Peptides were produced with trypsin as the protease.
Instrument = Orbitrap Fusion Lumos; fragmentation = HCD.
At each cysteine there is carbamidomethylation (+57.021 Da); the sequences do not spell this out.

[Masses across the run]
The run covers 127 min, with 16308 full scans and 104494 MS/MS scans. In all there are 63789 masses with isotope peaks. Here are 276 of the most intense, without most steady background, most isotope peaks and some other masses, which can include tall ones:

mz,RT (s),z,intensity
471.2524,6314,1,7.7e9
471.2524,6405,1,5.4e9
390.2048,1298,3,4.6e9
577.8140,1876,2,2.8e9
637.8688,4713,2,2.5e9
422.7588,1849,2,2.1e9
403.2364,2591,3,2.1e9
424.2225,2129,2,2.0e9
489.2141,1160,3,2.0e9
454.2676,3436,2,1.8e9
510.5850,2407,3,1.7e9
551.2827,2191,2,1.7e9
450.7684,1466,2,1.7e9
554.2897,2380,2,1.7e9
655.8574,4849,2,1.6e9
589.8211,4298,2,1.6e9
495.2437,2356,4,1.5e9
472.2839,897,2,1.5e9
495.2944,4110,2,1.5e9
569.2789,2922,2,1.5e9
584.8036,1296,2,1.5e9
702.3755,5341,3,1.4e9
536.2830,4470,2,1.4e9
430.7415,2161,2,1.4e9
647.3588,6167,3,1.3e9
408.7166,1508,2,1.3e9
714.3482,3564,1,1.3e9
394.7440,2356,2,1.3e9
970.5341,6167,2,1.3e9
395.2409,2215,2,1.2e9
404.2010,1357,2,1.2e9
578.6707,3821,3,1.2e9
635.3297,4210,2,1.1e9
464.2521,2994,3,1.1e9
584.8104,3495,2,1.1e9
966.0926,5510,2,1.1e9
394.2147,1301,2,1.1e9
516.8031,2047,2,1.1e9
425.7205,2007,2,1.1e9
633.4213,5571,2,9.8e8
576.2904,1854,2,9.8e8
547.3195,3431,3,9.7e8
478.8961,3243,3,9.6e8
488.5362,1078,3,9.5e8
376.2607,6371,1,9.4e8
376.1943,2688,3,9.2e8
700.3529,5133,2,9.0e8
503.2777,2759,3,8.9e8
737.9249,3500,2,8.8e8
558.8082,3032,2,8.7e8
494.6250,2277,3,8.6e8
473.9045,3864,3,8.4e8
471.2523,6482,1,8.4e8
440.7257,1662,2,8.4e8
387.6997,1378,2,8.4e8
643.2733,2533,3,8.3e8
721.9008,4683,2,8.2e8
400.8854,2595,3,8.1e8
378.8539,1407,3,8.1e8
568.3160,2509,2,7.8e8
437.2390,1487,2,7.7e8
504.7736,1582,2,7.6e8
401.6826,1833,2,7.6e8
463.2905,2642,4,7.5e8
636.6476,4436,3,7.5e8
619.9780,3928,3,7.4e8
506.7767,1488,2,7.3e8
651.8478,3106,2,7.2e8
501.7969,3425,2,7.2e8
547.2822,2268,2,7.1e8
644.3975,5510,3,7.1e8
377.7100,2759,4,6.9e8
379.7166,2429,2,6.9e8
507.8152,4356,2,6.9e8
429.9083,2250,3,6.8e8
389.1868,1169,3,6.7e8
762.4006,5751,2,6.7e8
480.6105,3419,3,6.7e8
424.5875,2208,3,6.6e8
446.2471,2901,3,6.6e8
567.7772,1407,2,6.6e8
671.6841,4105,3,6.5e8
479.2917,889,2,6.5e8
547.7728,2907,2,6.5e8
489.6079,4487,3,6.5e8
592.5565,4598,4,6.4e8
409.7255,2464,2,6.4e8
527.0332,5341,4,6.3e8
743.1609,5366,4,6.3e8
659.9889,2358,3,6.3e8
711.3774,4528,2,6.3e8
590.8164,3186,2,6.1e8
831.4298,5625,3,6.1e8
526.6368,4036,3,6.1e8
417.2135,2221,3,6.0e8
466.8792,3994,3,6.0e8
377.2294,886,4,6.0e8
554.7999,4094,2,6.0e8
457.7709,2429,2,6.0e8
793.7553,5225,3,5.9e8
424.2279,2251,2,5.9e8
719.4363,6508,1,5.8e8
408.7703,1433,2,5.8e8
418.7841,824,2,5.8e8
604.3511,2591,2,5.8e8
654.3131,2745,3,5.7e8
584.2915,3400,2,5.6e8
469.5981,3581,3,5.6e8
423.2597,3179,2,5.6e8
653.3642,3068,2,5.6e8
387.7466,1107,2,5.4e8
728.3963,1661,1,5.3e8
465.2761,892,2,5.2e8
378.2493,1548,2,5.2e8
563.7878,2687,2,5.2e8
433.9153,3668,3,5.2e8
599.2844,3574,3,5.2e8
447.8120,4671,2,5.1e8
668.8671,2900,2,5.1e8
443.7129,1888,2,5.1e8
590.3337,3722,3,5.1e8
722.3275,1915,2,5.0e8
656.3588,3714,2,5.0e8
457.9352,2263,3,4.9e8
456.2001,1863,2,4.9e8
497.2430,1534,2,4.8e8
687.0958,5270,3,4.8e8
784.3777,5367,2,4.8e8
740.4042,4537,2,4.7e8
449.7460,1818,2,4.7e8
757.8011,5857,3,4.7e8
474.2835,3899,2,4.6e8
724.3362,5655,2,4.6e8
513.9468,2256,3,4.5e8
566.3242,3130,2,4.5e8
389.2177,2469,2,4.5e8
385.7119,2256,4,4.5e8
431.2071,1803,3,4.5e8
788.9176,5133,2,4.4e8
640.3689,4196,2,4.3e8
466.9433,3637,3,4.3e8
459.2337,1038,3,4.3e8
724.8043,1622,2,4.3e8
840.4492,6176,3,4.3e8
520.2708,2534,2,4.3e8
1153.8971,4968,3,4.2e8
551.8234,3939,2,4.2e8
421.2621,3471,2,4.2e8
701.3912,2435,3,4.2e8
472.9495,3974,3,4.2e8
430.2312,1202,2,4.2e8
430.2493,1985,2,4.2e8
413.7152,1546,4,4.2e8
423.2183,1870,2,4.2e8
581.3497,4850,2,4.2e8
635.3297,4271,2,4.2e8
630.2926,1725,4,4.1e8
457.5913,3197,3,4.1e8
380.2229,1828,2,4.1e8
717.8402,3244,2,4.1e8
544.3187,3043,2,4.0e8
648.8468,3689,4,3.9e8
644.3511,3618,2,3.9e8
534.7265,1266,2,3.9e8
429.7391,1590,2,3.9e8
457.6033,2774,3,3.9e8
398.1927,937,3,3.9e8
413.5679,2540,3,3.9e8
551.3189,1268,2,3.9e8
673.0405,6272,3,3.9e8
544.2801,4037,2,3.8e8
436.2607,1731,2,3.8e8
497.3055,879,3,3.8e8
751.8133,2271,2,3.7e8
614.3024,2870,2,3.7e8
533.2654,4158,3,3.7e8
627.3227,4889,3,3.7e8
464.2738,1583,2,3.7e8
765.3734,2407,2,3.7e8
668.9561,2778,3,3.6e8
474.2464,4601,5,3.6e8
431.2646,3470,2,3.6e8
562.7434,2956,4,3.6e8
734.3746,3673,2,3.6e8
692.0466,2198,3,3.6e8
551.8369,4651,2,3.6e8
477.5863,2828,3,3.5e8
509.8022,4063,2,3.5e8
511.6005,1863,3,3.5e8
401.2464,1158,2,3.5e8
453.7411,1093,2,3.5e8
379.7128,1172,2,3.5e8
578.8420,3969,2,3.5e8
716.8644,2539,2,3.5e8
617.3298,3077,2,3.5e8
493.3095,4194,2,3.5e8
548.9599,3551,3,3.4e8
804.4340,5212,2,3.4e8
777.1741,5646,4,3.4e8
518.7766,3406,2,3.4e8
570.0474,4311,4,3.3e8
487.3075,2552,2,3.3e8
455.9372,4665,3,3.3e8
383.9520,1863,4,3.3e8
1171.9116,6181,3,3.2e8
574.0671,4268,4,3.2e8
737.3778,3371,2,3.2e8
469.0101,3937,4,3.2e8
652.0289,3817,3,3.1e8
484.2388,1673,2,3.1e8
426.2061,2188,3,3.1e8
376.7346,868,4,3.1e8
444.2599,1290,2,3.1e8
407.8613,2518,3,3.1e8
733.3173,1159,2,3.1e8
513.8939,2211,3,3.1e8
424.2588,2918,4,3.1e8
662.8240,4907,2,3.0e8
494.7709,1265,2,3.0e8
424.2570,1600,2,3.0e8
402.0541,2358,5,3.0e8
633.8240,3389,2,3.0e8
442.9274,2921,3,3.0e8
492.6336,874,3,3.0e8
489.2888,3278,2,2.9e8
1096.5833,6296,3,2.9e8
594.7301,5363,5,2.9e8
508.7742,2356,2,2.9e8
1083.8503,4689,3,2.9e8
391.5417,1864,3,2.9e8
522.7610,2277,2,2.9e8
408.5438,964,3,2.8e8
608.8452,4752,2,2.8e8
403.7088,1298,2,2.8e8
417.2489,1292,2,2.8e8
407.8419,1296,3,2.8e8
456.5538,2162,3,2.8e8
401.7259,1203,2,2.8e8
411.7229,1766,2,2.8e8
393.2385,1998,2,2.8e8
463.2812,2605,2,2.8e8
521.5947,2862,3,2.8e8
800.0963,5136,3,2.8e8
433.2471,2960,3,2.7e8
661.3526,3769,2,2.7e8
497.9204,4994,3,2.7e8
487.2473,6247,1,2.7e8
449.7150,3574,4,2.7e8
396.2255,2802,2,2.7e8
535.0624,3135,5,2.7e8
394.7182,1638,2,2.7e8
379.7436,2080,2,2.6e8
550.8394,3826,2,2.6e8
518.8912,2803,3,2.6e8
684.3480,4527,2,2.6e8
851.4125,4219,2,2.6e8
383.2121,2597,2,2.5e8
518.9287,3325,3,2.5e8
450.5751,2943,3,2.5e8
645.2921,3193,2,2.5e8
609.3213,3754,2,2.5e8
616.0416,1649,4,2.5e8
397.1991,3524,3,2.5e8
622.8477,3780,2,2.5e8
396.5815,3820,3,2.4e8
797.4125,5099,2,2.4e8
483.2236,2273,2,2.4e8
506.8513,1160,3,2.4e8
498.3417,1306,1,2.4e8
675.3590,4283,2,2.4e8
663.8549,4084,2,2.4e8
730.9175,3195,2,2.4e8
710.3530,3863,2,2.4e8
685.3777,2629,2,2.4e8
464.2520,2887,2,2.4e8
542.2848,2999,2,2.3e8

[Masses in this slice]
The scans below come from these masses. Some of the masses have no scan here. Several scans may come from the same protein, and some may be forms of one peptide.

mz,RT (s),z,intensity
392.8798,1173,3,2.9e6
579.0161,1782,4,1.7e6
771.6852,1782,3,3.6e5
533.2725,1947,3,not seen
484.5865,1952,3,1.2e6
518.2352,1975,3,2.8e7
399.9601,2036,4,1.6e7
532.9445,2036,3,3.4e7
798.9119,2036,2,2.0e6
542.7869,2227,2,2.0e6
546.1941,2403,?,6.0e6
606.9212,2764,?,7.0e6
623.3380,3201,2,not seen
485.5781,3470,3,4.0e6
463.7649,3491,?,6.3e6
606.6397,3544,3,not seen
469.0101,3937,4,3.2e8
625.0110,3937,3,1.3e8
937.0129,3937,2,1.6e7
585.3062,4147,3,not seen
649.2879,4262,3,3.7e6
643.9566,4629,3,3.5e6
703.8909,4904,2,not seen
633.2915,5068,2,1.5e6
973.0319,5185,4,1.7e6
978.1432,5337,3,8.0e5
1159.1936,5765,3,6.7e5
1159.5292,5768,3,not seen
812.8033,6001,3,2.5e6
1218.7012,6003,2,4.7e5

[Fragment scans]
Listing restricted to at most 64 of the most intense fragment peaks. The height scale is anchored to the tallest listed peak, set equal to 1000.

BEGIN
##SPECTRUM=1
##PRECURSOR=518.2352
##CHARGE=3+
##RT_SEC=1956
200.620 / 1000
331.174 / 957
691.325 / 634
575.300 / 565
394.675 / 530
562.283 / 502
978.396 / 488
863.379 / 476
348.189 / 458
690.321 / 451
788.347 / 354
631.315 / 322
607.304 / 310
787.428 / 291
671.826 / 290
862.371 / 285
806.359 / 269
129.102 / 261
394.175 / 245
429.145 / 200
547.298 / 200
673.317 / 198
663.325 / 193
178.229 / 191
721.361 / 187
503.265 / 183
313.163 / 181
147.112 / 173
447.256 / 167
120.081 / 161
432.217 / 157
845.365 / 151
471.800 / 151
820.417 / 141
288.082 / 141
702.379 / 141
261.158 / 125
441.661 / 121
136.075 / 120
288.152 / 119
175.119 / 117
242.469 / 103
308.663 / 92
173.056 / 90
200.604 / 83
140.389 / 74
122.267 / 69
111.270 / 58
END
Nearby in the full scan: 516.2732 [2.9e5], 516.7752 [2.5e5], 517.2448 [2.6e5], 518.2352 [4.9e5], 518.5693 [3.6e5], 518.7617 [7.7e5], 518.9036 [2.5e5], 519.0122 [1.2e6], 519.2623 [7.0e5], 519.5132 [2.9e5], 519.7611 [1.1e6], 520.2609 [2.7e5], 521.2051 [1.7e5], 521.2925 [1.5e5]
Peptide: RSSPFDGDEDVSNK
ID confidence: 0.99
Runners-up: nothing close
Peak assignments:
* 147.112 = y1+
* 261.158 = y2+
* 348.189 = y3+
* 447.256 = y4+
* 562.283 = y5+
* 691.325 = y6+
* 806.359 = y7+
* 863.379 = y8+
* 978.396 = y9+
* 331.174 = b3+
* 575.300 = b5+
* 288.152 = b5++
* 690.321 = b6+
* 862.371 = b8+
* 129.102 = y1-H2O+
* 673.317 = y6-H2O+
* 788.347 = y7-H2O+
* 394.675 = y7-H2O++
* 845.365 = y8-H2O+
* 313.163 = b3-H2O+
* 547.298 = a5+
* 173.056 = internal DG
* 288.082 = internal DGD
* 120.081 = imm. F

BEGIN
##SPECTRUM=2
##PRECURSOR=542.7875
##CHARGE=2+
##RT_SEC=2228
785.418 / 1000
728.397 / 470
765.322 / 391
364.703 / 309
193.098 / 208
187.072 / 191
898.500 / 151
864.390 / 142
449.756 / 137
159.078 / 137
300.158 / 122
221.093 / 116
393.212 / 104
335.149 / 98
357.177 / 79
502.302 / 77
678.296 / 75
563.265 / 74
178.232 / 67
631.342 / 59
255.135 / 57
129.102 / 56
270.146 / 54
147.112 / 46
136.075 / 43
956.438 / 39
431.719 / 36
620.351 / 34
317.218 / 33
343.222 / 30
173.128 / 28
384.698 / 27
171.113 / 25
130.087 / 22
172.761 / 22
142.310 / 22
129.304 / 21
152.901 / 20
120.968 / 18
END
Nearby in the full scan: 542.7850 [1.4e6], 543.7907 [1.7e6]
Peptide: DALGPEGQGIK
ID confidence: 0.99
Runners-up: nothing close
Peak assignments:
* 147.112 = y1+
* 317.218 = y3+
* 502.302 = y5+
* 631.342 = y6+
* 728.397 = y7+
* 364.703 = y7++
* 785.418 = y8+
* 393.212 = y8++
* 898.500 = y9+
* 449.756 = y9++
* 187.072 = b2+
* 300.158 = b3+
* 357.177 = b4+
* 129.102 = y1-H2O+
* 130.087 = y1-NH3+
* 384.698 = y8-NH3++
* 159.078 = a2+
* 171.113 = internal LG

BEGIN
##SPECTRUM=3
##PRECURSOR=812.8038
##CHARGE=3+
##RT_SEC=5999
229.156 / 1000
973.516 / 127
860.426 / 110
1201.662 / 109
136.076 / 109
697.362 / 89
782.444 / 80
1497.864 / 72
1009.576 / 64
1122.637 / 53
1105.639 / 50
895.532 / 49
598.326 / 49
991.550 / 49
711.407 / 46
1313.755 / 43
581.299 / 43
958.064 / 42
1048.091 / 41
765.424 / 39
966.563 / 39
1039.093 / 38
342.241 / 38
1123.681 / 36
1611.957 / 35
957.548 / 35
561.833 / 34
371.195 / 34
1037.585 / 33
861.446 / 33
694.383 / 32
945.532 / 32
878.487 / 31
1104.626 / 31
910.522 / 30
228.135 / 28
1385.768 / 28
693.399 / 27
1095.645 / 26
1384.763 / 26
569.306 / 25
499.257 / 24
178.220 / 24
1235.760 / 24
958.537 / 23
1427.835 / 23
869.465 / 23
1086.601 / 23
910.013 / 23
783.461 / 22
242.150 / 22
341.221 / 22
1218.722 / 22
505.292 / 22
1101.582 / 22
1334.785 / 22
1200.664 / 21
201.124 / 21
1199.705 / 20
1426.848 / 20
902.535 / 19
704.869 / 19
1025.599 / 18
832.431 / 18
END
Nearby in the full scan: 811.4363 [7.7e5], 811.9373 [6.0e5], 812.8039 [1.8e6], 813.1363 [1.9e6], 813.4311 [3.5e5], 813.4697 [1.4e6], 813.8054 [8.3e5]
Peptide: QLEQVIAINLLPSRDIQYLPL
ID confidence: 0.99
Runners-up: nothing close
Peak assignments:
* 229.156 = y2+
* 342.241 = y3+
* 1104.626 = y9+
* 1201.662 = y10+
* 1427.835 = y12+
* 242.150 = b2+
* 371.195 = b3+
* 499.257 = b4+
* 598.326 = b5+
* 711.407 = b6+
* 782.444 = b7+
* 895.532 = b8+
* 1009.576 = b9+
* 1122.637 = b10+
* 1235.760 = b11+
* 902.535 = b16++
* 966.563 = b17++
* 1048.091 = b18++
* 1086.601 = y9-H2O+
* 581.299 = b5-NH3+
* 693.399 = b6-H2O+
* 694.383 = b6-NH3+
* 765.424 = b7-NH3+
* 878.487 = b8-NH3+
* 991.550 = b9-H2O+
* 1105.639 = b10-NH3+
* 1218.722 = b11-NH3+
* 957.548 = b17-H2O++
* 1039.093 = b18-H2O++
* 1095.645 = b19-H2O++
* 228.135 = internal QV
* 341.221 = internal QVI
* 569.306 = internal PSRDI
* 136.076 = imm. Y

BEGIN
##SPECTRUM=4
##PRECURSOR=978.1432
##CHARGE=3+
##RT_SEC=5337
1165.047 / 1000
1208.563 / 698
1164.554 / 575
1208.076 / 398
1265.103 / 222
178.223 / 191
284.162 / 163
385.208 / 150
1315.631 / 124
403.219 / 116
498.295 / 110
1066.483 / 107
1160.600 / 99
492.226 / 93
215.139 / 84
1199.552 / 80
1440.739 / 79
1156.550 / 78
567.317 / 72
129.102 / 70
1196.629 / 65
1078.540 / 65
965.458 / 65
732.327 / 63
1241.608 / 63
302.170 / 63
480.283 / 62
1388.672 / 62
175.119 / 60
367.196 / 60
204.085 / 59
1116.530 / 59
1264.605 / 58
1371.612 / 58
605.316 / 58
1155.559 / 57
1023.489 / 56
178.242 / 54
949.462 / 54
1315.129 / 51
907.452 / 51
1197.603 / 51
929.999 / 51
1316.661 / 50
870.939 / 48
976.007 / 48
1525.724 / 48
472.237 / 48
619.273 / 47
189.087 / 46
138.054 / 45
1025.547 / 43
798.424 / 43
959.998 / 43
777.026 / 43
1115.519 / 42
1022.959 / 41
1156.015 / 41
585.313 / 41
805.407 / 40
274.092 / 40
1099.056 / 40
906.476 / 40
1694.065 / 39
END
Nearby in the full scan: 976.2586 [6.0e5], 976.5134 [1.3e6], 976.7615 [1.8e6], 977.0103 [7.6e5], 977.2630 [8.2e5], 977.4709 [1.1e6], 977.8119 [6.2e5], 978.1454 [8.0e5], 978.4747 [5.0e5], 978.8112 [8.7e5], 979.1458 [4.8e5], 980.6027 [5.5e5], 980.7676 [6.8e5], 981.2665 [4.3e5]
Peptide: STLTLSPVSFENEHFYLCTVICGQK isolated at M+2
ID confidence: 0.95
Runners-up: nothing close
Peak assignments:
* 492.226 = y4+
* 605.316 = y5+
* 965.458 = y8+
* 1078.540 = y9+
* 1241.608 = y10+
* 1388.672 = y11+
* 1525.724 = y12+
* 1022.959 = y16++
* 1066.483 = y17++
* 1164.554 = y19++
* 1208.076 = y20++
* 1264.605 = y21++
* 1315.129 = y22++
* 189.087 = b2+
* 302.170 = b3+
* 403.219 = b4+
* 129.102 = y1-H2O+
* 1199.552 = y20-NH3++
* 284.162 = b3-H2O+
* 385.208 = b4-H2O+
* 498.295 = b5-H2O+
* 1165.047 = y19++ isotope
* 1265.103 = y21++ isotope
* 1315.631 = y22++ isotope

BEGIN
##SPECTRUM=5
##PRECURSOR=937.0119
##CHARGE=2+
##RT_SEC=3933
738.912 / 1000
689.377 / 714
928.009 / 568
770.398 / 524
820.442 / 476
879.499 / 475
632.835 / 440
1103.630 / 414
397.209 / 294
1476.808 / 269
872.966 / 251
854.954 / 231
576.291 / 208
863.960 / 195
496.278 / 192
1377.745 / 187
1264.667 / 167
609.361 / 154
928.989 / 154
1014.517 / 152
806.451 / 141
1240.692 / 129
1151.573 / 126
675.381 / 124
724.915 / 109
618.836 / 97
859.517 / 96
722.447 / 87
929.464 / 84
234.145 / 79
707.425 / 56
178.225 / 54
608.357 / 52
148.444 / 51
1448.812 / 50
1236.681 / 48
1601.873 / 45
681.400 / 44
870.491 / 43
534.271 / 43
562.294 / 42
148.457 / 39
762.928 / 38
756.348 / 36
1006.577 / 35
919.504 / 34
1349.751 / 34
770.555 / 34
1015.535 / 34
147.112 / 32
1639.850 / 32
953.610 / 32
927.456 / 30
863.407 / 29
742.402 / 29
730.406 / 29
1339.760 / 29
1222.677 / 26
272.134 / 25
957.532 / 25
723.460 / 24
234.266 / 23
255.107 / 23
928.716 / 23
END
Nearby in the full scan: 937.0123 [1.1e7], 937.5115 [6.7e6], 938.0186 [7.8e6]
Peptide: DRVYVHPFHLLVYSK
ID confidence: 0.99
Runners-up: nothing close
Peak assignments:
* 147.112 = y1+
* 234.145 = y2+
* 397.209 = y3+
* 496.278 = y4+
* 609.361 = y5+
* 722.447 = y6+
* 859.517 = y7+
* 1006.577 = y8+
* 1103.630 = y9+
* 1240.692 = y10+
* 1339.760 = y11+
* 1601.873 = y13+
* 879.499 = y14++
* 272.134 = b2+
* 534.271 = b4+
* 770.398 = b6+
* 1014.517 = b8+
* 1151.573 = b9+
* 576.291 = b9++
* 1264.667 = b10+
* 632.835 = b10++
* 1377.745 = b11+
* 689.377 = b11++
* 1476.808 = b12+
* 738.912 = b12++
* 820.442 = b13++
* 863.960 = b14++
* 1222.677 = y10-H2O+
* 870.491 = y14-H2O++
* 255.107 = b2-NH3+
* 730.406 = b12-NH3++
* 854.954 = b14-H2O++
* 742.402 = a6+
* 1349.751 = a11+
* 1448.812 = a12+
* 928.009 = p-H2O++
* 608.357 = internal PFHLL
* 707.425 = internal PFHLLV

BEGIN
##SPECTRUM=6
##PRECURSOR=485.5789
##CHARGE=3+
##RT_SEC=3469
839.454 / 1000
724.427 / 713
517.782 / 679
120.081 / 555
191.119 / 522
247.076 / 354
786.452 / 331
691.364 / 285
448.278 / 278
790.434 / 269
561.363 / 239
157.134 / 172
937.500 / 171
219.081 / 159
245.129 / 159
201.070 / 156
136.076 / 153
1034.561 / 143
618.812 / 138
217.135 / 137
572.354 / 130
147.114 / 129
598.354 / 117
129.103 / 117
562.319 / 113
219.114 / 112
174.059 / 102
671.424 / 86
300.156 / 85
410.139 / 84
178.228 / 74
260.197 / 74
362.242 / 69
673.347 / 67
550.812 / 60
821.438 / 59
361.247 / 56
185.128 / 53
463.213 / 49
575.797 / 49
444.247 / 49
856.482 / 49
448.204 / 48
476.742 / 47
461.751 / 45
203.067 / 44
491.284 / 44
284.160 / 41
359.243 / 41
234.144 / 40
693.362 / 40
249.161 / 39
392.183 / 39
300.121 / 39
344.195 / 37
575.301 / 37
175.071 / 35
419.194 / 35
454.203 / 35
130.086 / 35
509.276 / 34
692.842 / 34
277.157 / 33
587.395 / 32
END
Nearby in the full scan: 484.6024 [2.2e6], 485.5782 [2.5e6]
Peptide: AFSDPFVEAEKSK
ID confidence: 0.99
Runners-up: nothing close
Peak assignments:
* 147.114 = y1+
* 234.144 = y2+
* 362.242 = y3+
* 491.284 = y4+
* 562.319 = y5+
* 691.364 = y6+
* 790.434 = y7+
* 937.500 = y8+
* 1034.561 = y9+
* 517.782 = y9++
* 575.301 = y10++
* 618.812 = y11++
* 219.114 = b2+
* 129.103 = y1-H2O+
* 130.086 = y1-NH3+
* 673.347 = y6-H2O+
* 191.119 = a2+
* 300.121 = internal SDP
* 300.156 = internal VEA
* 344.195 = internal PFV
* 120.081 = imm. F

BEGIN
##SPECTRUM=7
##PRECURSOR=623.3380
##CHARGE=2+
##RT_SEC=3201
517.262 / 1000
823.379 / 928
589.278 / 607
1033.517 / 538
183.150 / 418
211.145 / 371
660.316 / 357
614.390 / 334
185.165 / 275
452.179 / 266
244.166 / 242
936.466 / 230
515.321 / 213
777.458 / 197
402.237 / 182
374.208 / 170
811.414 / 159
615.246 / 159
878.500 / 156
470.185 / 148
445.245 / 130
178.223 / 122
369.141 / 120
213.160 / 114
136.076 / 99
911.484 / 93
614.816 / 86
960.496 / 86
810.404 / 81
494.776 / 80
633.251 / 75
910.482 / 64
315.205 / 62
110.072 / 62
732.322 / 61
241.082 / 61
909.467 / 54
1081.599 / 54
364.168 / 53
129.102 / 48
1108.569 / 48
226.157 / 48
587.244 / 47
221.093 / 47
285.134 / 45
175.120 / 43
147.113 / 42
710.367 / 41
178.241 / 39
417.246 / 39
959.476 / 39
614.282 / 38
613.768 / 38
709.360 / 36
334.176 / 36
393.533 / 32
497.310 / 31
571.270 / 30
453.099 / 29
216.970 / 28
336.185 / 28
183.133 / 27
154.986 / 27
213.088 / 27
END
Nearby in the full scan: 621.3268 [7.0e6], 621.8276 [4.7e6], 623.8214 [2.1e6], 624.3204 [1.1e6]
Peptide: VIPLYAPQCGK
ID confidence: 0.99
Runners-up: nothing close
Peak assignments:
* 147.113 = y1+
* 364.168 = y3+
* 589.278 = y5+
* 660.316 = y6+
* 823.379 = y7+
* 936.466 = y8+
* 1033.517 = y9+
* 517.262 = y9++
* 213.160 = b2+
* 129.102 = y1-H2O+
* 185.165 = a2+
* 183.150 = internal IP-CO
* 211.145 = internal IP
* 374.208 = internal PLY
* 445.245 = internal PLYA
* 136.076 = imm. Y

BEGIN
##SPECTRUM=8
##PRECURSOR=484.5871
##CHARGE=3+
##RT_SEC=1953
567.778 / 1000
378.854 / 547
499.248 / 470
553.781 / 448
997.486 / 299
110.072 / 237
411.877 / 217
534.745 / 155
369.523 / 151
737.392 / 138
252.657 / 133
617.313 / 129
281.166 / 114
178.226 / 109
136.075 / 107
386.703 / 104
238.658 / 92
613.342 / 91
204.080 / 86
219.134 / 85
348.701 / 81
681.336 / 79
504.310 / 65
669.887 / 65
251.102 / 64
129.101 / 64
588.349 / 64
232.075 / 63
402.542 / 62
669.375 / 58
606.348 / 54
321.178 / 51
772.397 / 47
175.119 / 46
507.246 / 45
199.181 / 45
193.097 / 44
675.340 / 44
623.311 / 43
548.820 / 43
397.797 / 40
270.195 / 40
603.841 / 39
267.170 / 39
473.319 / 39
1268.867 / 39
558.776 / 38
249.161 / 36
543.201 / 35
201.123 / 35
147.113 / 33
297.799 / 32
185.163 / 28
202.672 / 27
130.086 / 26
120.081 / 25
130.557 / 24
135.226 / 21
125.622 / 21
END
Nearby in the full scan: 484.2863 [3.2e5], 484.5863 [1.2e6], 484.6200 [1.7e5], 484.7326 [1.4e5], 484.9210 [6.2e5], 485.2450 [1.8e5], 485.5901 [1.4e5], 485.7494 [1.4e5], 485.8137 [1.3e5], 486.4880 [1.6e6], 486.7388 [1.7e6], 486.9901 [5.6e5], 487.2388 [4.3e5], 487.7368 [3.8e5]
Peptide: IRPHGYSGEHVLS
ID confidence: 0.99
Runners-up: nothing close
Peak assignments:
* 219.134 = y2+
* 270.195 = b2+
* 504.310 = b4+
* 252.657 = b4++
* 281.166 = b5++
* 997.486 = b9+
* 499.248 = b9++
* 567.778 = b10++
* 617.313 = b11++
* 201.123 = y2-H2O+
* 623.311 = y6-H2O+
* 175.119 = b3-H2O++
* 558.776 = b10-H2O++
* 251.102 = internal YS
* 110.072 = imm. H
* 136.075 = imm. Y

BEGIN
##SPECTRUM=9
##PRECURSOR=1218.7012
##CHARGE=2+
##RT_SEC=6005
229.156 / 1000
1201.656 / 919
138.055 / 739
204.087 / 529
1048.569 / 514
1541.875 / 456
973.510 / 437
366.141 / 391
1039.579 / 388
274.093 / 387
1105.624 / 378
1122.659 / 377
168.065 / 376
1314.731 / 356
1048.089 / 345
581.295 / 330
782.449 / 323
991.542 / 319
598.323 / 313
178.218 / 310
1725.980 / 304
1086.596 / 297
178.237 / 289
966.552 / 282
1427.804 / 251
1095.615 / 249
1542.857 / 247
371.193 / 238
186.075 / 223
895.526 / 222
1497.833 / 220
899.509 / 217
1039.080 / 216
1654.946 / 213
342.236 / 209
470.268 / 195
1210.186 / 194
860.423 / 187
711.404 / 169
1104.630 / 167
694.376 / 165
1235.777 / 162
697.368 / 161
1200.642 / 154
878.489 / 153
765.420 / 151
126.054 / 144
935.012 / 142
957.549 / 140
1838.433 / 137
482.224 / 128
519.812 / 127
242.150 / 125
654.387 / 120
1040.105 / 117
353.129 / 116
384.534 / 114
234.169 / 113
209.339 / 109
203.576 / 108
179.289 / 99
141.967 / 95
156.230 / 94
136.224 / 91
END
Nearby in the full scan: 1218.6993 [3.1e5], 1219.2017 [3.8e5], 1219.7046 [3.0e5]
Same neutral mass as scan 3, in a different charge state and at about the same time. Shared peaks include scan 3's b8+, b10+, b17++, b18++, y2+, y3+, y10+ and y12+.
Peptide: QLEQVIAINLLPSRDIQYLPL
ID confidence: 0.99
Runners-up: nothing close
Peak assignments:
* 229.156 = y2+
* 342.236 = y3+
* 1201.656 = y10+
* 1314.731 = y11+
* 1427.804 = y12+
* 1541.875 = y13+
* 1654.946 = y14+
* 1725.980 = y15+
* 242.150 = b2+
* 371.193 = b3+
* 598.323 = b5+
* 711.404 = b6+
* 782.449 = b7+
* 895.526 = b8+
* 1122.659 = b10+
* 966.552 = b17++
* 1048.089 = b18++
* 1104.630 = b19++
* 1086.596 = y9-H2O+
* 482.224 = b4-NH3+
* 581.295 = b5-NH3+
* 694.376 = b6-NH3+
* 765.420 = b7-NH3+
* 878.489 = b8-NH3+
* 991.542 = b9-H2O+
* 1105.624 = b10-NH3+
* 957.549 = b17-H2O++
* 1039.080 = b18-H2O++
* 1039.579 = b18-NH3++
* 1095.615 = b19-H2O++
* 1210.186 = p-NH3++
* 697.368 = internal PSRDIQ

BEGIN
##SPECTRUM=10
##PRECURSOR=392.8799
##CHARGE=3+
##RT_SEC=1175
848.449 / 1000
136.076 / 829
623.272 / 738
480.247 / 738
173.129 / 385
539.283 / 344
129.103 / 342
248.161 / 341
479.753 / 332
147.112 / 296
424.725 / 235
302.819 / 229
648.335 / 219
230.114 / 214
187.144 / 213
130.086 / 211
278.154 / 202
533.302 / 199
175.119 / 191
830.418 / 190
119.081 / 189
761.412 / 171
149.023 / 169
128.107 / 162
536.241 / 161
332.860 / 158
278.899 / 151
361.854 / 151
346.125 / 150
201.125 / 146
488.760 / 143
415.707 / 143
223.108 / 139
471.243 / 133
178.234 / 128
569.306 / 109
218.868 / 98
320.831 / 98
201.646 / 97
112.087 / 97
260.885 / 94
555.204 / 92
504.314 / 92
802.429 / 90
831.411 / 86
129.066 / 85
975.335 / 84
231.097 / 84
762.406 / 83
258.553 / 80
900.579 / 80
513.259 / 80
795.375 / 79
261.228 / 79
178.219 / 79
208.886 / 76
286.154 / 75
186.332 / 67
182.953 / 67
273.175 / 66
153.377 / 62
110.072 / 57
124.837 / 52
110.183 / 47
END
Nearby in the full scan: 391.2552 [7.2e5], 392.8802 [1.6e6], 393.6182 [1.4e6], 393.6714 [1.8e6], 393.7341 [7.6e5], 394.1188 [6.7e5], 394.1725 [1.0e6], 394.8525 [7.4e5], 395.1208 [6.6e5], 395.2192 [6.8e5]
Peptide: VTQSLDRETK
ID confidence: 0.99
Runners-up: nothing close
Peak assignments:
* 147.112 = y1+
* 248.161 = y2+
* 533.302 = y4+
* 648.335 = y5+
* 761.412 = y6+
* 848.449 = y7+
* 424.725 = y7++
* 488.760 = y8++
* 539.283 = y9++
* 201.125 = b2+
* 129.103 = y1-H2O+
* 130.086 = y1-NH3+
* 831.411 = y7-NH3+
* 479.753 = y8-H2O++
* 480.247 = y8-NH3++
* 173.129 = a2+
* 230.114 = internal TQ
* 231.097 = internal ET
* 286.154 = internal RE
* 112.087 = imm. R-NH3

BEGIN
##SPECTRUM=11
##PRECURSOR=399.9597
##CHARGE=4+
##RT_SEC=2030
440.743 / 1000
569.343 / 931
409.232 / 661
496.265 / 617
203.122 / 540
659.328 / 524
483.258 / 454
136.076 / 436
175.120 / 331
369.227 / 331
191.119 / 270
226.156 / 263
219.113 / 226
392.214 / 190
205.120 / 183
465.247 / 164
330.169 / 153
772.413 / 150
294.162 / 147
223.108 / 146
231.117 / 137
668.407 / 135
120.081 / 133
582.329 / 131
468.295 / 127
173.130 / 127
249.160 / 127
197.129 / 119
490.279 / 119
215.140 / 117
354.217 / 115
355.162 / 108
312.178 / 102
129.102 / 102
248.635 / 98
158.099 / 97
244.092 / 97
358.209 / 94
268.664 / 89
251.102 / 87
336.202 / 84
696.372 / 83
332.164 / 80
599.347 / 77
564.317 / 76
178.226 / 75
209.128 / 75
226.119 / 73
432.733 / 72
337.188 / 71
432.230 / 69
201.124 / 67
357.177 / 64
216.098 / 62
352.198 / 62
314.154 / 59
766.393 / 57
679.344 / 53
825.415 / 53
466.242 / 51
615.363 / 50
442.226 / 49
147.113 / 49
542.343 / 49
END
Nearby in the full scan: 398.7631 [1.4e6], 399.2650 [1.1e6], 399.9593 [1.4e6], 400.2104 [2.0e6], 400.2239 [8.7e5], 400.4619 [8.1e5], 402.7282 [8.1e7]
Peptide: KPQEVNELYSPHR
ID confidence: 0.99
Runners-up: nothing close
Peak assignments:
* 175.120 = y1+
* 312.178 = y2+
* 409.232 = y3+
* 205.120 = y3++
* 496.265 = y4+
* 248.635 = y4++
* 659.328 = y5+
* 330.169 = y5++
* 772.413 = y6+
* 226.156 = b2+
* 354.217 = b3+
* 483.258 = b4+
* 582.329 = b5+
* 696.372 = b6+
* 825.415 = b7+
* 442.226 = y7-H2O++
* 209.128 = b2-NH3+
* 336.202 = b3-H2O+
* 337.188 = b3-NH3+
* 465.247 = b4-H2O+
* 564.317 = b5-H2O+
* 679.344 = b6-NH3+
* 216.098 = internal NE-CO
* 223.108 = internal YS-CO
* 226.119 = internal PQ
* 244.092 = internal NE
* 251.102 = internal YS
* 355.162 = internal PQE
* 357.177 = internal QEV
* 136.076 = imm. Y

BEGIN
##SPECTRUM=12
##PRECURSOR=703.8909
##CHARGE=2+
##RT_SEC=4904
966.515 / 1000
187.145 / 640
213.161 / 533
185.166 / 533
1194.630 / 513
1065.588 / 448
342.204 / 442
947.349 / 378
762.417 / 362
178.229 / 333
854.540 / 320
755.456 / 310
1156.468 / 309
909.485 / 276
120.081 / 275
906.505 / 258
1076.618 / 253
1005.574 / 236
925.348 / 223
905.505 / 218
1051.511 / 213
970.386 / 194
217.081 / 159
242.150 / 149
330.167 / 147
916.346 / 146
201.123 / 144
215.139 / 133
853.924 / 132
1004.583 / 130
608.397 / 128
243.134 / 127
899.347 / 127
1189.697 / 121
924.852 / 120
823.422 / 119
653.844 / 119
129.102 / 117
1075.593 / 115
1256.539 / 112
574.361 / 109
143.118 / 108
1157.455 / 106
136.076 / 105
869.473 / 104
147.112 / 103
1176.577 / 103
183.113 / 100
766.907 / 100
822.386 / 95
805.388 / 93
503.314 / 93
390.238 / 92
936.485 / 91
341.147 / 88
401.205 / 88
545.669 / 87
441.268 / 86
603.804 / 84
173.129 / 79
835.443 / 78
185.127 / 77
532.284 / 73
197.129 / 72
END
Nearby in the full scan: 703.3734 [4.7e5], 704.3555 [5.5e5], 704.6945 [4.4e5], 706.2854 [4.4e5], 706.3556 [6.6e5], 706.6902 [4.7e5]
Peptide: VLEVGFGMAIAATK
ID confidence: 0.99
Runners-up: nothing close
Peak assignments:
* 147.112 = y1+
* 390.238 = y4+
* 503.314 = y5+
* 574.361 = y6+
* 762.417 = y8+
* 909.485 = y9+
* 966.515 = y10+
* 1065.588 = y11+
* 1194.630 = y12+
* 213.161 = b2+
* 342.204 = b3+
* 441.268 = b4+
* 129.102 = y1-H2O+
* 185.166 = a2+
* 120.081 = imm. F

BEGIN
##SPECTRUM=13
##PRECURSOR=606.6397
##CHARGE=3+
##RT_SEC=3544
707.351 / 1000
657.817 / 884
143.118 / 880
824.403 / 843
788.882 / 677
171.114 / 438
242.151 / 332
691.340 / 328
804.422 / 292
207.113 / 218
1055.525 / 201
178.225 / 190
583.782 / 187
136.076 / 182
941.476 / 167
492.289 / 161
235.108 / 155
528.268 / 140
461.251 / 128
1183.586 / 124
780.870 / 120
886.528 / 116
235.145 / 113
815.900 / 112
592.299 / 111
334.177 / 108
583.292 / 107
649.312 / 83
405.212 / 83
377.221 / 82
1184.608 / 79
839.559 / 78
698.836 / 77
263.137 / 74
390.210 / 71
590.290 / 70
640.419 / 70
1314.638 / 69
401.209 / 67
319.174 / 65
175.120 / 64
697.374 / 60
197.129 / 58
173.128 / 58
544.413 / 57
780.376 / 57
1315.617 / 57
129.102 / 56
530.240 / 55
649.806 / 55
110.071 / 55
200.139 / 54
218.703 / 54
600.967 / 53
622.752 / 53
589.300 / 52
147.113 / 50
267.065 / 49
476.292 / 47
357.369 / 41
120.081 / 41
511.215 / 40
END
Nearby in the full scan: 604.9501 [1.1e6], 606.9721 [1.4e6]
Peptide: GLAYVMQNHLTEAAGSR
ID confidence: 0.99
Runners-up: nothing close
Peak assignments:
* 175.120 = y1+
* 319.174 = y3+
* 390.210 = y4+
* 461.251 = y5+
* 590.290 = y6+
* 691.340 = y7+
* 804.422 = y8+
* 941.476 = y9+
* 1055.525 = y10+
* 528.268 = y10++
* 1183.586 = y11+
* 592.299 = y11++
* 1314.638 = y12+
* 657.817 = y12++
* 707.351 = y13++
* 788.882 = y14++
* 824.403 = y15++
* 171.114 = b2+
* 242.151 = b3+
* 405.212 = b4+
* 583.292 = y11-H2O++
* 583.782 = y11-NH3++
* 698.836 = y13-NH3++
* 780.376 = y14-NH3++
* 143.118 = a2+
* 377.221 = a4+
* 600.967 = p-NH3+++
* 207.113 = internal AY-CO
* 235.108 = internal AY
* 334.177 = internal AYV
* 110.071 = imm. H
* 136.076 = imm. Y

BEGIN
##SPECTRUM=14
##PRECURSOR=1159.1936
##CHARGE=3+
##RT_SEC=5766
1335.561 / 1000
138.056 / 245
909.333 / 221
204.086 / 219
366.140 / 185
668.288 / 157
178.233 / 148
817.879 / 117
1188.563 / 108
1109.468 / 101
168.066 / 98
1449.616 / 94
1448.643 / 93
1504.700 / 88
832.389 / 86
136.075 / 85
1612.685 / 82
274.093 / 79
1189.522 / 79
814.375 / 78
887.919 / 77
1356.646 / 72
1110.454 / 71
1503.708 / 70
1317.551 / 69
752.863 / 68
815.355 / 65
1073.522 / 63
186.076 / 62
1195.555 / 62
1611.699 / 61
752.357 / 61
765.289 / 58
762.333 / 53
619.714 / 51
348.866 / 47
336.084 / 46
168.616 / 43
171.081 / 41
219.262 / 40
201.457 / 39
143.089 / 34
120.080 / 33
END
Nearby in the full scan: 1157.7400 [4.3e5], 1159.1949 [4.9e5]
Peptide: TETSLNWLQDPAFMASAYIPESLGSSEGDDDK isolated at M+1
ID confidence: 0.90
Runners-up: nothing close
Peak assignments:
* 765.289 = y7+
* 909.333 = y9+
* 1109.468 = y11+
* 1335.561 = y13+
* 668.288 = y13++
* 1448.643 = y14+
* 1611.699 = y15+
* 832.389 = b7+
* 1073.522 = b9+
* 1188.563 = b10+
* 1356.646 = b12+
* 1503.708 = b13+
* 1317.551 = y13-H2O+
* 814.375 = b7-H2O+
* 815.355 = b7-NH3+
* 120.080 = imm. F
* 136.075 = imm. Y
* 1504.700 = b13+ isotope

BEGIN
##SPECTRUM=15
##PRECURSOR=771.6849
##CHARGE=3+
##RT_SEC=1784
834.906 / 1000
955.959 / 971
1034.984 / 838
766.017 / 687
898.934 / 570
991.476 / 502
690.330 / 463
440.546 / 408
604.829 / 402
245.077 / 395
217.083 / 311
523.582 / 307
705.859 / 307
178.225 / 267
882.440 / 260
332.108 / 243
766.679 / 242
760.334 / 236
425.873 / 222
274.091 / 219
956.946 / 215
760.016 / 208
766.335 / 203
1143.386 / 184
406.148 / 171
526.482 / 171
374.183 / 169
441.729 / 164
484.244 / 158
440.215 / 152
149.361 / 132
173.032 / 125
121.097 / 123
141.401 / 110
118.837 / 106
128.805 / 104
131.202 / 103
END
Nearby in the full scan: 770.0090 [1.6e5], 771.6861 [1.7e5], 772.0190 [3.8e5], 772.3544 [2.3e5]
Peptide: DESANQEESDARVPAHSESVR
ID confidence: 0.90
Runners-up: nothing close
Peak assignments:
* 882.440 = y8+
* 441.729 = y8++
* 604.829 = y11++
* 705.859 = y13++
* 834.906 = y15++
* 898.934 = y16++
* 955.959 = y17++
* 991.476 = y18++
* 1034.984 = y19++
* 690.330 = y19+++
* 245.077 = b2+
* 332.108 = b3+
* 217.083 = a2+
* 766.017 = p-NH3+++

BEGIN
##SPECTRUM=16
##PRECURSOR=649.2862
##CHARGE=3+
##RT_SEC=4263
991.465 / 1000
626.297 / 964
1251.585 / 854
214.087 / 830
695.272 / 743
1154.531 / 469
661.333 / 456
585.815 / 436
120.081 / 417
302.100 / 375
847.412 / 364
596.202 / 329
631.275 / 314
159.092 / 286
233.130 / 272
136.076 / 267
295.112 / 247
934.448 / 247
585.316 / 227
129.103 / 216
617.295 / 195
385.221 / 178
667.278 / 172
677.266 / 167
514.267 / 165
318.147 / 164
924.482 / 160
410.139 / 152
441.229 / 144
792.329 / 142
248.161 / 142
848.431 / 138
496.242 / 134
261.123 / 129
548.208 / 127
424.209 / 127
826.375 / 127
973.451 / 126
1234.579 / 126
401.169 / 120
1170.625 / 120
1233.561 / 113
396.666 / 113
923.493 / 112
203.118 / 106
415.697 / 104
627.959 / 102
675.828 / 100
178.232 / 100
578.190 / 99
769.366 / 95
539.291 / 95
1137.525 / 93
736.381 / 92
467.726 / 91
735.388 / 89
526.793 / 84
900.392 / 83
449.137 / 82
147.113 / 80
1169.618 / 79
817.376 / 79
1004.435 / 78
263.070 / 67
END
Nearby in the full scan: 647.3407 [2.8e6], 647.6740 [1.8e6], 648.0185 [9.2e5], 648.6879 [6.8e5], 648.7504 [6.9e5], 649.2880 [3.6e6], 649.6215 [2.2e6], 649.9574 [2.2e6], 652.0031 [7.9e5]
Peptide: FM(ox)DGEVPYGSWFEHTK
ID confidence: 0.99
Runners-up: nothing close
Peak assignments:
* 147.113 = y1+
* 248.161 = y2+
* 385.221 = y3+
* 514.267 = y4+
* 661.333 = y5+
* 847.412 = y6+
* 424.209 = y6++
* 934.448 = y7+
* 467.726 = y7++
* 991.465 = y8+
* 496.242 = y8++
* 1154.531 = y9+
* 1251.585 = y10+
* 626.297 = y10++
* 675.828 = y11++
* 826.375 = y14++
* 295.112 = b2+
* 410.139 = b3+
* 596.202 = b5+
* 695.272 = b6+
* 792.329 = b7+
* 129.103 = y1-H2O+
* 415.697 = y6-NH3++
* 973.451 = y8-H2O+
* 1233.561 = y10-H2O+
* 617.295 = y10-H2O++
* 817.376 = y14-H2O++
* 578.190 = b5-H2O+
* 631.275 = b6-CH4SO+
* 677.266 = b6-H2O+
* 667.278 = a6+
* 627.959 = p-CH4SO+++
* 233.130 = internal PY-CO
* 261.123 = internal PY
* 263.070 = internal M(ox)D
* 302.100 = internal DGE
* 318.147 = internal PYG
* 401.169 = internal DGEV
* 449.137 = internal M(ox)DGE
* 120.081 = imm. F
* 136.076 = imm. Y
* 159.092 = imm. W

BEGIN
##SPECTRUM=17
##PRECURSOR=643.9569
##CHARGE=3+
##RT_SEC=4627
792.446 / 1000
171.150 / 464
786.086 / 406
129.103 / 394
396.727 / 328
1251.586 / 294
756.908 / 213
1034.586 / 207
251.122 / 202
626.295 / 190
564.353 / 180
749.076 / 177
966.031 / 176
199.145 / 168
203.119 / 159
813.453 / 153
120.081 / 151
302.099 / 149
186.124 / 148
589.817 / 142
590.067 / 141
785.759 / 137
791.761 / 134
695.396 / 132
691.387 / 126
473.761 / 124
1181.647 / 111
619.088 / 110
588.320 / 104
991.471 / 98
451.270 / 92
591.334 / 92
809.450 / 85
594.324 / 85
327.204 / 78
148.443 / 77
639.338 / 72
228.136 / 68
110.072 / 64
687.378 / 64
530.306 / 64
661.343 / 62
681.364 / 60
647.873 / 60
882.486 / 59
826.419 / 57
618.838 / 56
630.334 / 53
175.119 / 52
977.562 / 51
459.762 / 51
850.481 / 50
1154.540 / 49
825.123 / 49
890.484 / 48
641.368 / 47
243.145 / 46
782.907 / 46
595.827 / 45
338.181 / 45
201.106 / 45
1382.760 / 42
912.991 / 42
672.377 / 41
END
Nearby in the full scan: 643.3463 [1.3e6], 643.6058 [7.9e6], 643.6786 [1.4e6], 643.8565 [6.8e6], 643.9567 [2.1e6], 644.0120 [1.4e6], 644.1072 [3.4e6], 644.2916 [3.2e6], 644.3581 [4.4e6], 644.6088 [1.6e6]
Relative to scan 16, this peptide measures about 15.99 Da lighter. Shared peaks include that scan's y5+, y8+, y9+, y10+ and y10++.
Peptide: FMDGEVPYGSWFEHTK
ID confidence: 0.90
Runners-up: nothing close
Peak assignments:
* 661.343 = y5+
* 991.471 = y8+
* 1154.540 = y9+
* 1251.586 = y10+
* 626.295 = y10++
* 129.103 = y1-H2O+
* 251.122 = a2+
* 110.072 = imm. H
* 120.081 = imm. F
Probable second peptide in the scan: VVQGKEPAHLMSLFGGKPMIIYR [z=4] - y1+ 175.119, b2+ 199.145, b3+ 327.204, y3+ 451.270, y4+ 564.353, b6+ 641.368, y5+ 695.396, y6+ 792.446, y8+ 977.562, y9+ 1034.586

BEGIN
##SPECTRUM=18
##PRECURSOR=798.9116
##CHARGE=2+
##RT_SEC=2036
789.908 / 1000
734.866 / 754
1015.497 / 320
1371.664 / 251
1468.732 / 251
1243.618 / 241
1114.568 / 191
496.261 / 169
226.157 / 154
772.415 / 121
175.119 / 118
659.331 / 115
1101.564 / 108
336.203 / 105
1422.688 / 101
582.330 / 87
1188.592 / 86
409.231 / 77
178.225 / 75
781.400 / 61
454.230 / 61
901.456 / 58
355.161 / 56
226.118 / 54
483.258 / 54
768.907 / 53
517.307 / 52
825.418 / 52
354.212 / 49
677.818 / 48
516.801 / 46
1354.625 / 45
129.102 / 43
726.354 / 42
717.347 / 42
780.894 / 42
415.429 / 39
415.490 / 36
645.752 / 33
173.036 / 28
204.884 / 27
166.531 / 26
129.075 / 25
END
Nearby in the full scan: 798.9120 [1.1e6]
The same neutral mass as scan 11, at another charge and at about the same time. Recurring here: that scan's b4+, b5+, b7+, y1+, y3+, y4+, y5+ and y6+.
Peptide: KPQEVNELYSPHR
ID confidence: 0.99
Runners-up: nothing close
Peak assignments:
* 175.119 = y1+
* 409.231 = y3+
* 496.261 = y4+
* 659.331 = y5+
* 772.415 = y6+
* 901.456 = y7+
* 1015.497 = y8+
* 1114.568 = y9+
* 1243.618 = y10+
* 1371.664 = y11+
* 1468.732 = y12+
* 734.866 = y12++
* 226.157 = b2+
* 354.212 = b3+
* 483.258 = b4+
* 582.330 = b5+
* 825.418 = b7+
* 1101.564 = b9+
* 1188.592 = b10+
* 1422.688 = b12+
* 1354.625 = y11-NH3+
* 677.818 = y11-NH3++
* 726.354 = y12-NH3++
* 336.203 = b3-H2O+
* 789.908 = p-H2O++
* 226.118 = internal PQ
* 355.161 = internal PQE
* 454.230 = internal PQEV

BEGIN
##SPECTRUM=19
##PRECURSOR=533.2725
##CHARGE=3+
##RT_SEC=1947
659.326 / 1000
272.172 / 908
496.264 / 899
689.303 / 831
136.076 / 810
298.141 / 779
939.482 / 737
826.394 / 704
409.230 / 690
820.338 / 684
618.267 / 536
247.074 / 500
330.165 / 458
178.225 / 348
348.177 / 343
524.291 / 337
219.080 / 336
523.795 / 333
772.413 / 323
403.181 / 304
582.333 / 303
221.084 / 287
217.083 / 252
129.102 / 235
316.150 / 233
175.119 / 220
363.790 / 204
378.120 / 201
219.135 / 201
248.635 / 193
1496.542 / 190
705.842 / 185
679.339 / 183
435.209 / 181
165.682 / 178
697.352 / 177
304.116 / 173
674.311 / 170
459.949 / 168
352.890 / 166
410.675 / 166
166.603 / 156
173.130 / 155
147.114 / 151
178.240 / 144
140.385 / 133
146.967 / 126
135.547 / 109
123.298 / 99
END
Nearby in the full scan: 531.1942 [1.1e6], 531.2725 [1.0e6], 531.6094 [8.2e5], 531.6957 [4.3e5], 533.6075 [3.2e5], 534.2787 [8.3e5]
Against scan 11, this peptide measures about 0.99 Da heavier. Shared peaks include scan 11's b5+, y1+, y3+, y4+, y4++, y5+, y5++ and y6+. Shifted by that mass: scan 11's b6+ to 697.352, b7+ to 826.394.
Peptide: KPQEVN(deam)ELYSPHR
ID confidence: 0.95
Runners-up: nothing close
Peak assignments:
* 175.119 = y1+
* 409.230 = y3+
* 496.264 = y4+
* 248.635 = y4++
* 659.326 = y5+
* 330.165 = y5++
* 772.413 = y6+
* 582.333 = b5+
* 697.352 = b6+
* 826.394 = b7+
* 939.482 = b8+
* 679.339 = b6-H2O+
* 136.076 = imm. Y

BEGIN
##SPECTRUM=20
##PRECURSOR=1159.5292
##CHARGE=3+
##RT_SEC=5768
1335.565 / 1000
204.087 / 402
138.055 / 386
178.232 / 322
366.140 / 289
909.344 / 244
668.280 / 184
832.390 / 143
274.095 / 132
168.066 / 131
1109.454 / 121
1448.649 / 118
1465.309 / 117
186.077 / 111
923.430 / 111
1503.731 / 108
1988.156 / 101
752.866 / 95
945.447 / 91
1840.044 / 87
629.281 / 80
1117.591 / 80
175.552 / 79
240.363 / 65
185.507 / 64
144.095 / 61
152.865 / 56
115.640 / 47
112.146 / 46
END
Peptide: TETSLNWLQDPAFMASAYIPESLGSSEGDDDK isolated at M+2
ID confidence: 0.60
Runners-up: nothing close
Peak assignments:
* 909.344 = y9+
* 1109.454 = y11+
* 1335.565 = y13+
* 668.280 = y13++
* 1448.649 = y14+
* 832.390 = b7+
* 1503.731 = b13+
* 629.281 = b6-NH3+

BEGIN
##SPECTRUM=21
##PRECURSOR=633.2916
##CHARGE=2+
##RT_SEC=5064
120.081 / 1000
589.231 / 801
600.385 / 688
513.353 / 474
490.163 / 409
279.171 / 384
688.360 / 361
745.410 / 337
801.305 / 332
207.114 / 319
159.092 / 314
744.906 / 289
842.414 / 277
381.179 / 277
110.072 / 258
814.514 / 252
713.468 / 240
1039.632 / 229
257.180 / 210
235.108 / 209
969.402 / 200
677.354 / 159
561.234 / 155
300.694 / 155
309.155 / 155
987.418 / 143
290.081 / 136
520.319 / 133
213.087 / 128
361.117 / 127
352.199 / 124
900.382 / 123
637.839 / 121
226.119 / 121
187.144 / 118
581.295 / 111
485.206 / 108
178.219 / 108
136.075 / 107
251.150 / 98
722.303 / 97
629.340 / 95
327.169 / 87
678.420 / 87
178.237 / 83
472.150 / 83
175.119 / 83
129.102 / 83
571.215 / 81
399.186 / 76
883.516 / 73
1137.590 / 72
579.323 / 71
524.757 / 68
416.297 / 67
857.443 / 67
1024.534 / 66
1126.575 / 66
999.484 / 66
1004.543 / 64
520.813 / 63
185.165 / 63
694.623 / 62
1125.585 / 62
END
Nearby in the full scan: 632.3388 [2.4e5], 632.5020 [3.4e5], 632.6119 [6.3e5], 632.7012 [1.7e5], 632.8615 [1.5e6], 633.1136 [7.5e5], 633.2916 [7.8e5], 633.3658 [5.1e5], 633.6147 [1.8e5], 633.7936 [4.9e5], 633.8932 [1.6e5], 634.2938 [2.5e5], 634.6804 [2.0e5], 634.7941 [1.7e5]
Peptide: CEAEVPDVSFL
ID confidence: 0.99
Runners-up: nothing close
Peak assignments:
* 279.171 = y2+
* 677.354 = y6+
* 290.081 = b2+
* 361.117 = b3+
* 490.163 = b4+
* 589.231 = b5+
* 801.305 = b7+
* 900.382 = b8+
* 987.418 = b9+
* 472.150 = b4-H2O+
* 571.215 = b5-H2O+
* 969.402 = b9-H2O+
* 561.234 = a5+
* 399.186 = internal PDVS
* 120.081 = imm. F

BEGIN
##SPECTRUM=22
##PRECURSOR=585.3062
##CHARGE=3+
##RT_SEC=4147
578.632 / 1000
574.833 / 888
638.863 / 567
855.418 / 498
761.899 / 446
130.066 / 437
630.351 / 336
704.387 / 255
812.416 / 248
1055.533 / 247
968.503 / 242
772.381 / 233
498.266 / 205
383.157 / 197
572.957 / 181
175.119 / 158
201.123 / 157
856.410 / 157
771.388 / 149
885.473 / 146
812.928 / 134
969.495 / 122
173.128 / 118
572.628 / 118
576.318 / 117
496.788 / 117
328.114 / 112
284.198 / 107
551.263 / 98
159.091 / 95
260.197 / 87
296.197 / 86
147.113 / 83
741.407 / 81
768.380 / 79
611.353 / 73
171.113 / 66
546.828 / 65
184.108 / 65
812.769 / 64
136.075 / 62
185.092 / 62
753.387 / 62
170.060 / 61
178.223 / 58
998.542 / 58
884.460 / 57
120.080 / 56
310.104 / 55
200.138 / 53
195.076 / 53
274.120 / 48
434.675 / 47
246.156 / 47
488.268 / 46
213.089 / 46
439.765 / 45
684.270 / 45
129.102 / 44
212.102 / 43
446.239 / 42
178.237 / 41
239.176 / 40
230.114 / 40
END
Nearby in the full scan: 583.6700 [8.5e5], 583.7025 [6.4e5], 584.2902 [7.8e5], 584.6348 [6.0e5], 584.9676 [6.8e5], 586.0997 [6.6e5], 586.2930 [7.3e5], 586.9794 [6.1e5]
Peptide: QTDMQGVNLLFSSRR isolated at M+2
ID confidence: 0.99
Runners-up: nothing close
Peak assignments:
* 175.119 = y1+
* 439.765 = y7++
* 496.788 = y8++
* 574.833 = y10++
* 638.863 = y11++
* 704.387 = y12++
* 761.899 = y13++
* 812.416 = y14++
* 230.114 = b2+
* 630.351 = y11-NH3++
* 753.387 = y13-NH3++
* 212.102 = b2-H2O+
* 213.089 = b2-NH3+
* 328.114 = b3-NH3+
* 578.632 = p-H2O+++
* 120.080 = imm. F

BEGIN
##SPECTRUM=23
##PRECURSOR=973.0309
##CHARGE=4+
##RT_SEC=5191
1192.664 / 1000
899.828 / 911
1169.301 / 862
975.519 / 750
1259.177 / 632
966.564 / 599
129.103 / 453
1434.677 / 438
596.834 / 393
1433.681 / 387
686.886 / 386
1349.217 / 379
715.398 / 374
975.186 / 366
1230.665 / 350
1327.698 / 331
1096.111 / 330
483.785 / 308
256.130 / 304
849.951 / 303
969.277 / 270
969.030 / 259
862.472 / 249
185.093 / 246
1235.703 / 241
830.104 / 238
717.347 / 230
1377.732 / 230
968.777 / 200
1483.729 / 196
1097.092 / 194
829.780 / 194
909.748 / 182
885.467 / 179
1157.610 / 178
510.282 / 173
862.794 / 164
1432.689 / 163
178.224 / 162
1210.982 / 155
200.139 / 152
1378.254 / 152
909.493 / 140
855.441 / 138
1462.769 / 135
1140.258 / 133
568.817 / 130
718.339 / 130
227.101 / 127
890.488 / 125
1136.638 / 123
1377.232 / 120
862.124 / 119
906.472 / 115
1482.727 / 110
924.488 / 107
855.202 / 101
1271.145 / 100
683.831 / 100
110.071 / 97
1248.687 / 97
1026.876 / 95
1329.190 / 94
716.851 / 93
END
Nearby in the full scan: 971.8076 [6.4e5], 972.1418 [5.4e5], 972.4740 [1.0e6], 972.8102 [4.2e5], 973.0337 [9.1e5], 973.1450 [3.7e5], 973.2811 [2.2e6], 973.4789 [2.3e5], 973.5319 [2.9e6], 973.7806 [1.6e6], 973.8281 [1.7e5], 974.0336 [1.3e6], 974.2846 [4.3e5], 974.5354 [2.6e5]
Peptide: (ac)-AAAKPENLSLVVHGPGDLRLENYPIPEPGPNEVLLK
ID confidence: 0.90
Runners-up: nothing close
Peak assignments:
* 966.564 = y9+
* 483.785 = y9++
* 1192.664 = y11+
* 596.834 = y11++
* 1096.111 = y19++
* 1230.665 = y22++
* 1259.177 = y23++
* 1327.698 = y24++
* 885.467 = y24+++
* 1377.232 = y25++
* 1169.301 = y32+++
* 185.093 = b2+
* 256.130 = b3+
* 924.488 = b9+
* 1136.638 = b11+
* 568.817 = b11++
* 1235.703 = b12+
* 686.886 = b13++
* 715.398 = b14++
* 849.951 = b17++
* 829.780 = b23+++
* 862.124 = b24+++
* 1349.217 = b25++
* 899.828 = b25+++
* 975.186 = b27+++
* 129.103 = y1-H2O+
* 510.282 = b10-H2O++
* 1097.092 = b21-NH3++
* 968.777 = p-NH3++++
* 200.139 = internal AK
* 227.101 = internal PE
* 110.071 = imm. H
* 969.030 = p-NH3++++ isotope
* 969.277 = p-NH3++++ 2nd isotope
* 975.519 = b27+++ isotope
* 1377.732 = y25++ isotope

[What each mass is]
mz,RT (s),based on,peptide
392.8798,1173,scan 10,VTQSLDRETK
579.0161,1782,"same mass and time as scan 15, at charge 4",DESANQEESDARVPAHSESVR
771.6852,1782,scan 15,DESANQEESDARVPAHSESVR
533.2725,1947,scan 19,KPQEVN(deam)ELYSPHR
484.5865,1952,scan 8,IRPHGYSGEHVLS
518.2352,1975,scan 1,RSSPFDGDEDVSNK
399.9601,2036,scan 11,KPQEVNELYSPHR
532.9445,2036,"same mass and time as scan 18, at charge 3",KPQEVNELYSPHR
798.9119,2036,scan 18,KPQEVNELYSPHR
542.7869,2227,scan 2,DALGPEGQGIK
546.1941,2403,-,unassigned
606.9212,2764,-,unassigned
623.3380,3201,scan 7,VIPLYAPQCGK
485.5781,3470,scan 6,AFSDPFVEAEKSK
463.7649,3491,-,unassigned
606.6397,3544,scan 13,GLAYVMQNHLTEAAGSR
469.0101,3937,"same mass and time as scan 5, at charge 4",DRVYVHPFHLLVYSK
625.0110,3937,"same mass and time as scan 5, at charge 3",DRVYVHPFHLLVYSK
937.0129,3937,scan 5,DRVYVHPFHLLVYSK
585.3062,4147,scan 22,QTDMQGVNLLFSSRR isolated at M+2
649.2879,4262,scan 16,FM(ox)DGEVPYGSWFEHTK
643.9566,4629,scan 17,FMDGEVPYGSWFEHTK
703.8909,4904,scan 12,VLEVGFGMAIAATK
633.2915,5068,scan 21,CEAEVPDVSFL
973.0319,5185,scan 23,(ac)-AAAKPENLSLVVHGPGDLRLENYPIPEPGPNEVLLK
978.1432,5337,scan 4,STLTLSPVSFENEHFYLCTVICGQK isolated at M+2
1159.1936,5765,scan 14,TETSLNWLQDPAFMASAYIPESLGSSEGDDDK isolated at M+1
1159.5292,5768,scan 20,TETSLNWLQDPAFMASAYIPESLGSSEGDDDK isolated at M+2 (uncertain)
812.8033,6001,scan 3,QLEQVIAINLLPSRDIQYLPL
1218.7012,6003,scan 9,QLEQVIAINLLPSRDIQYLPL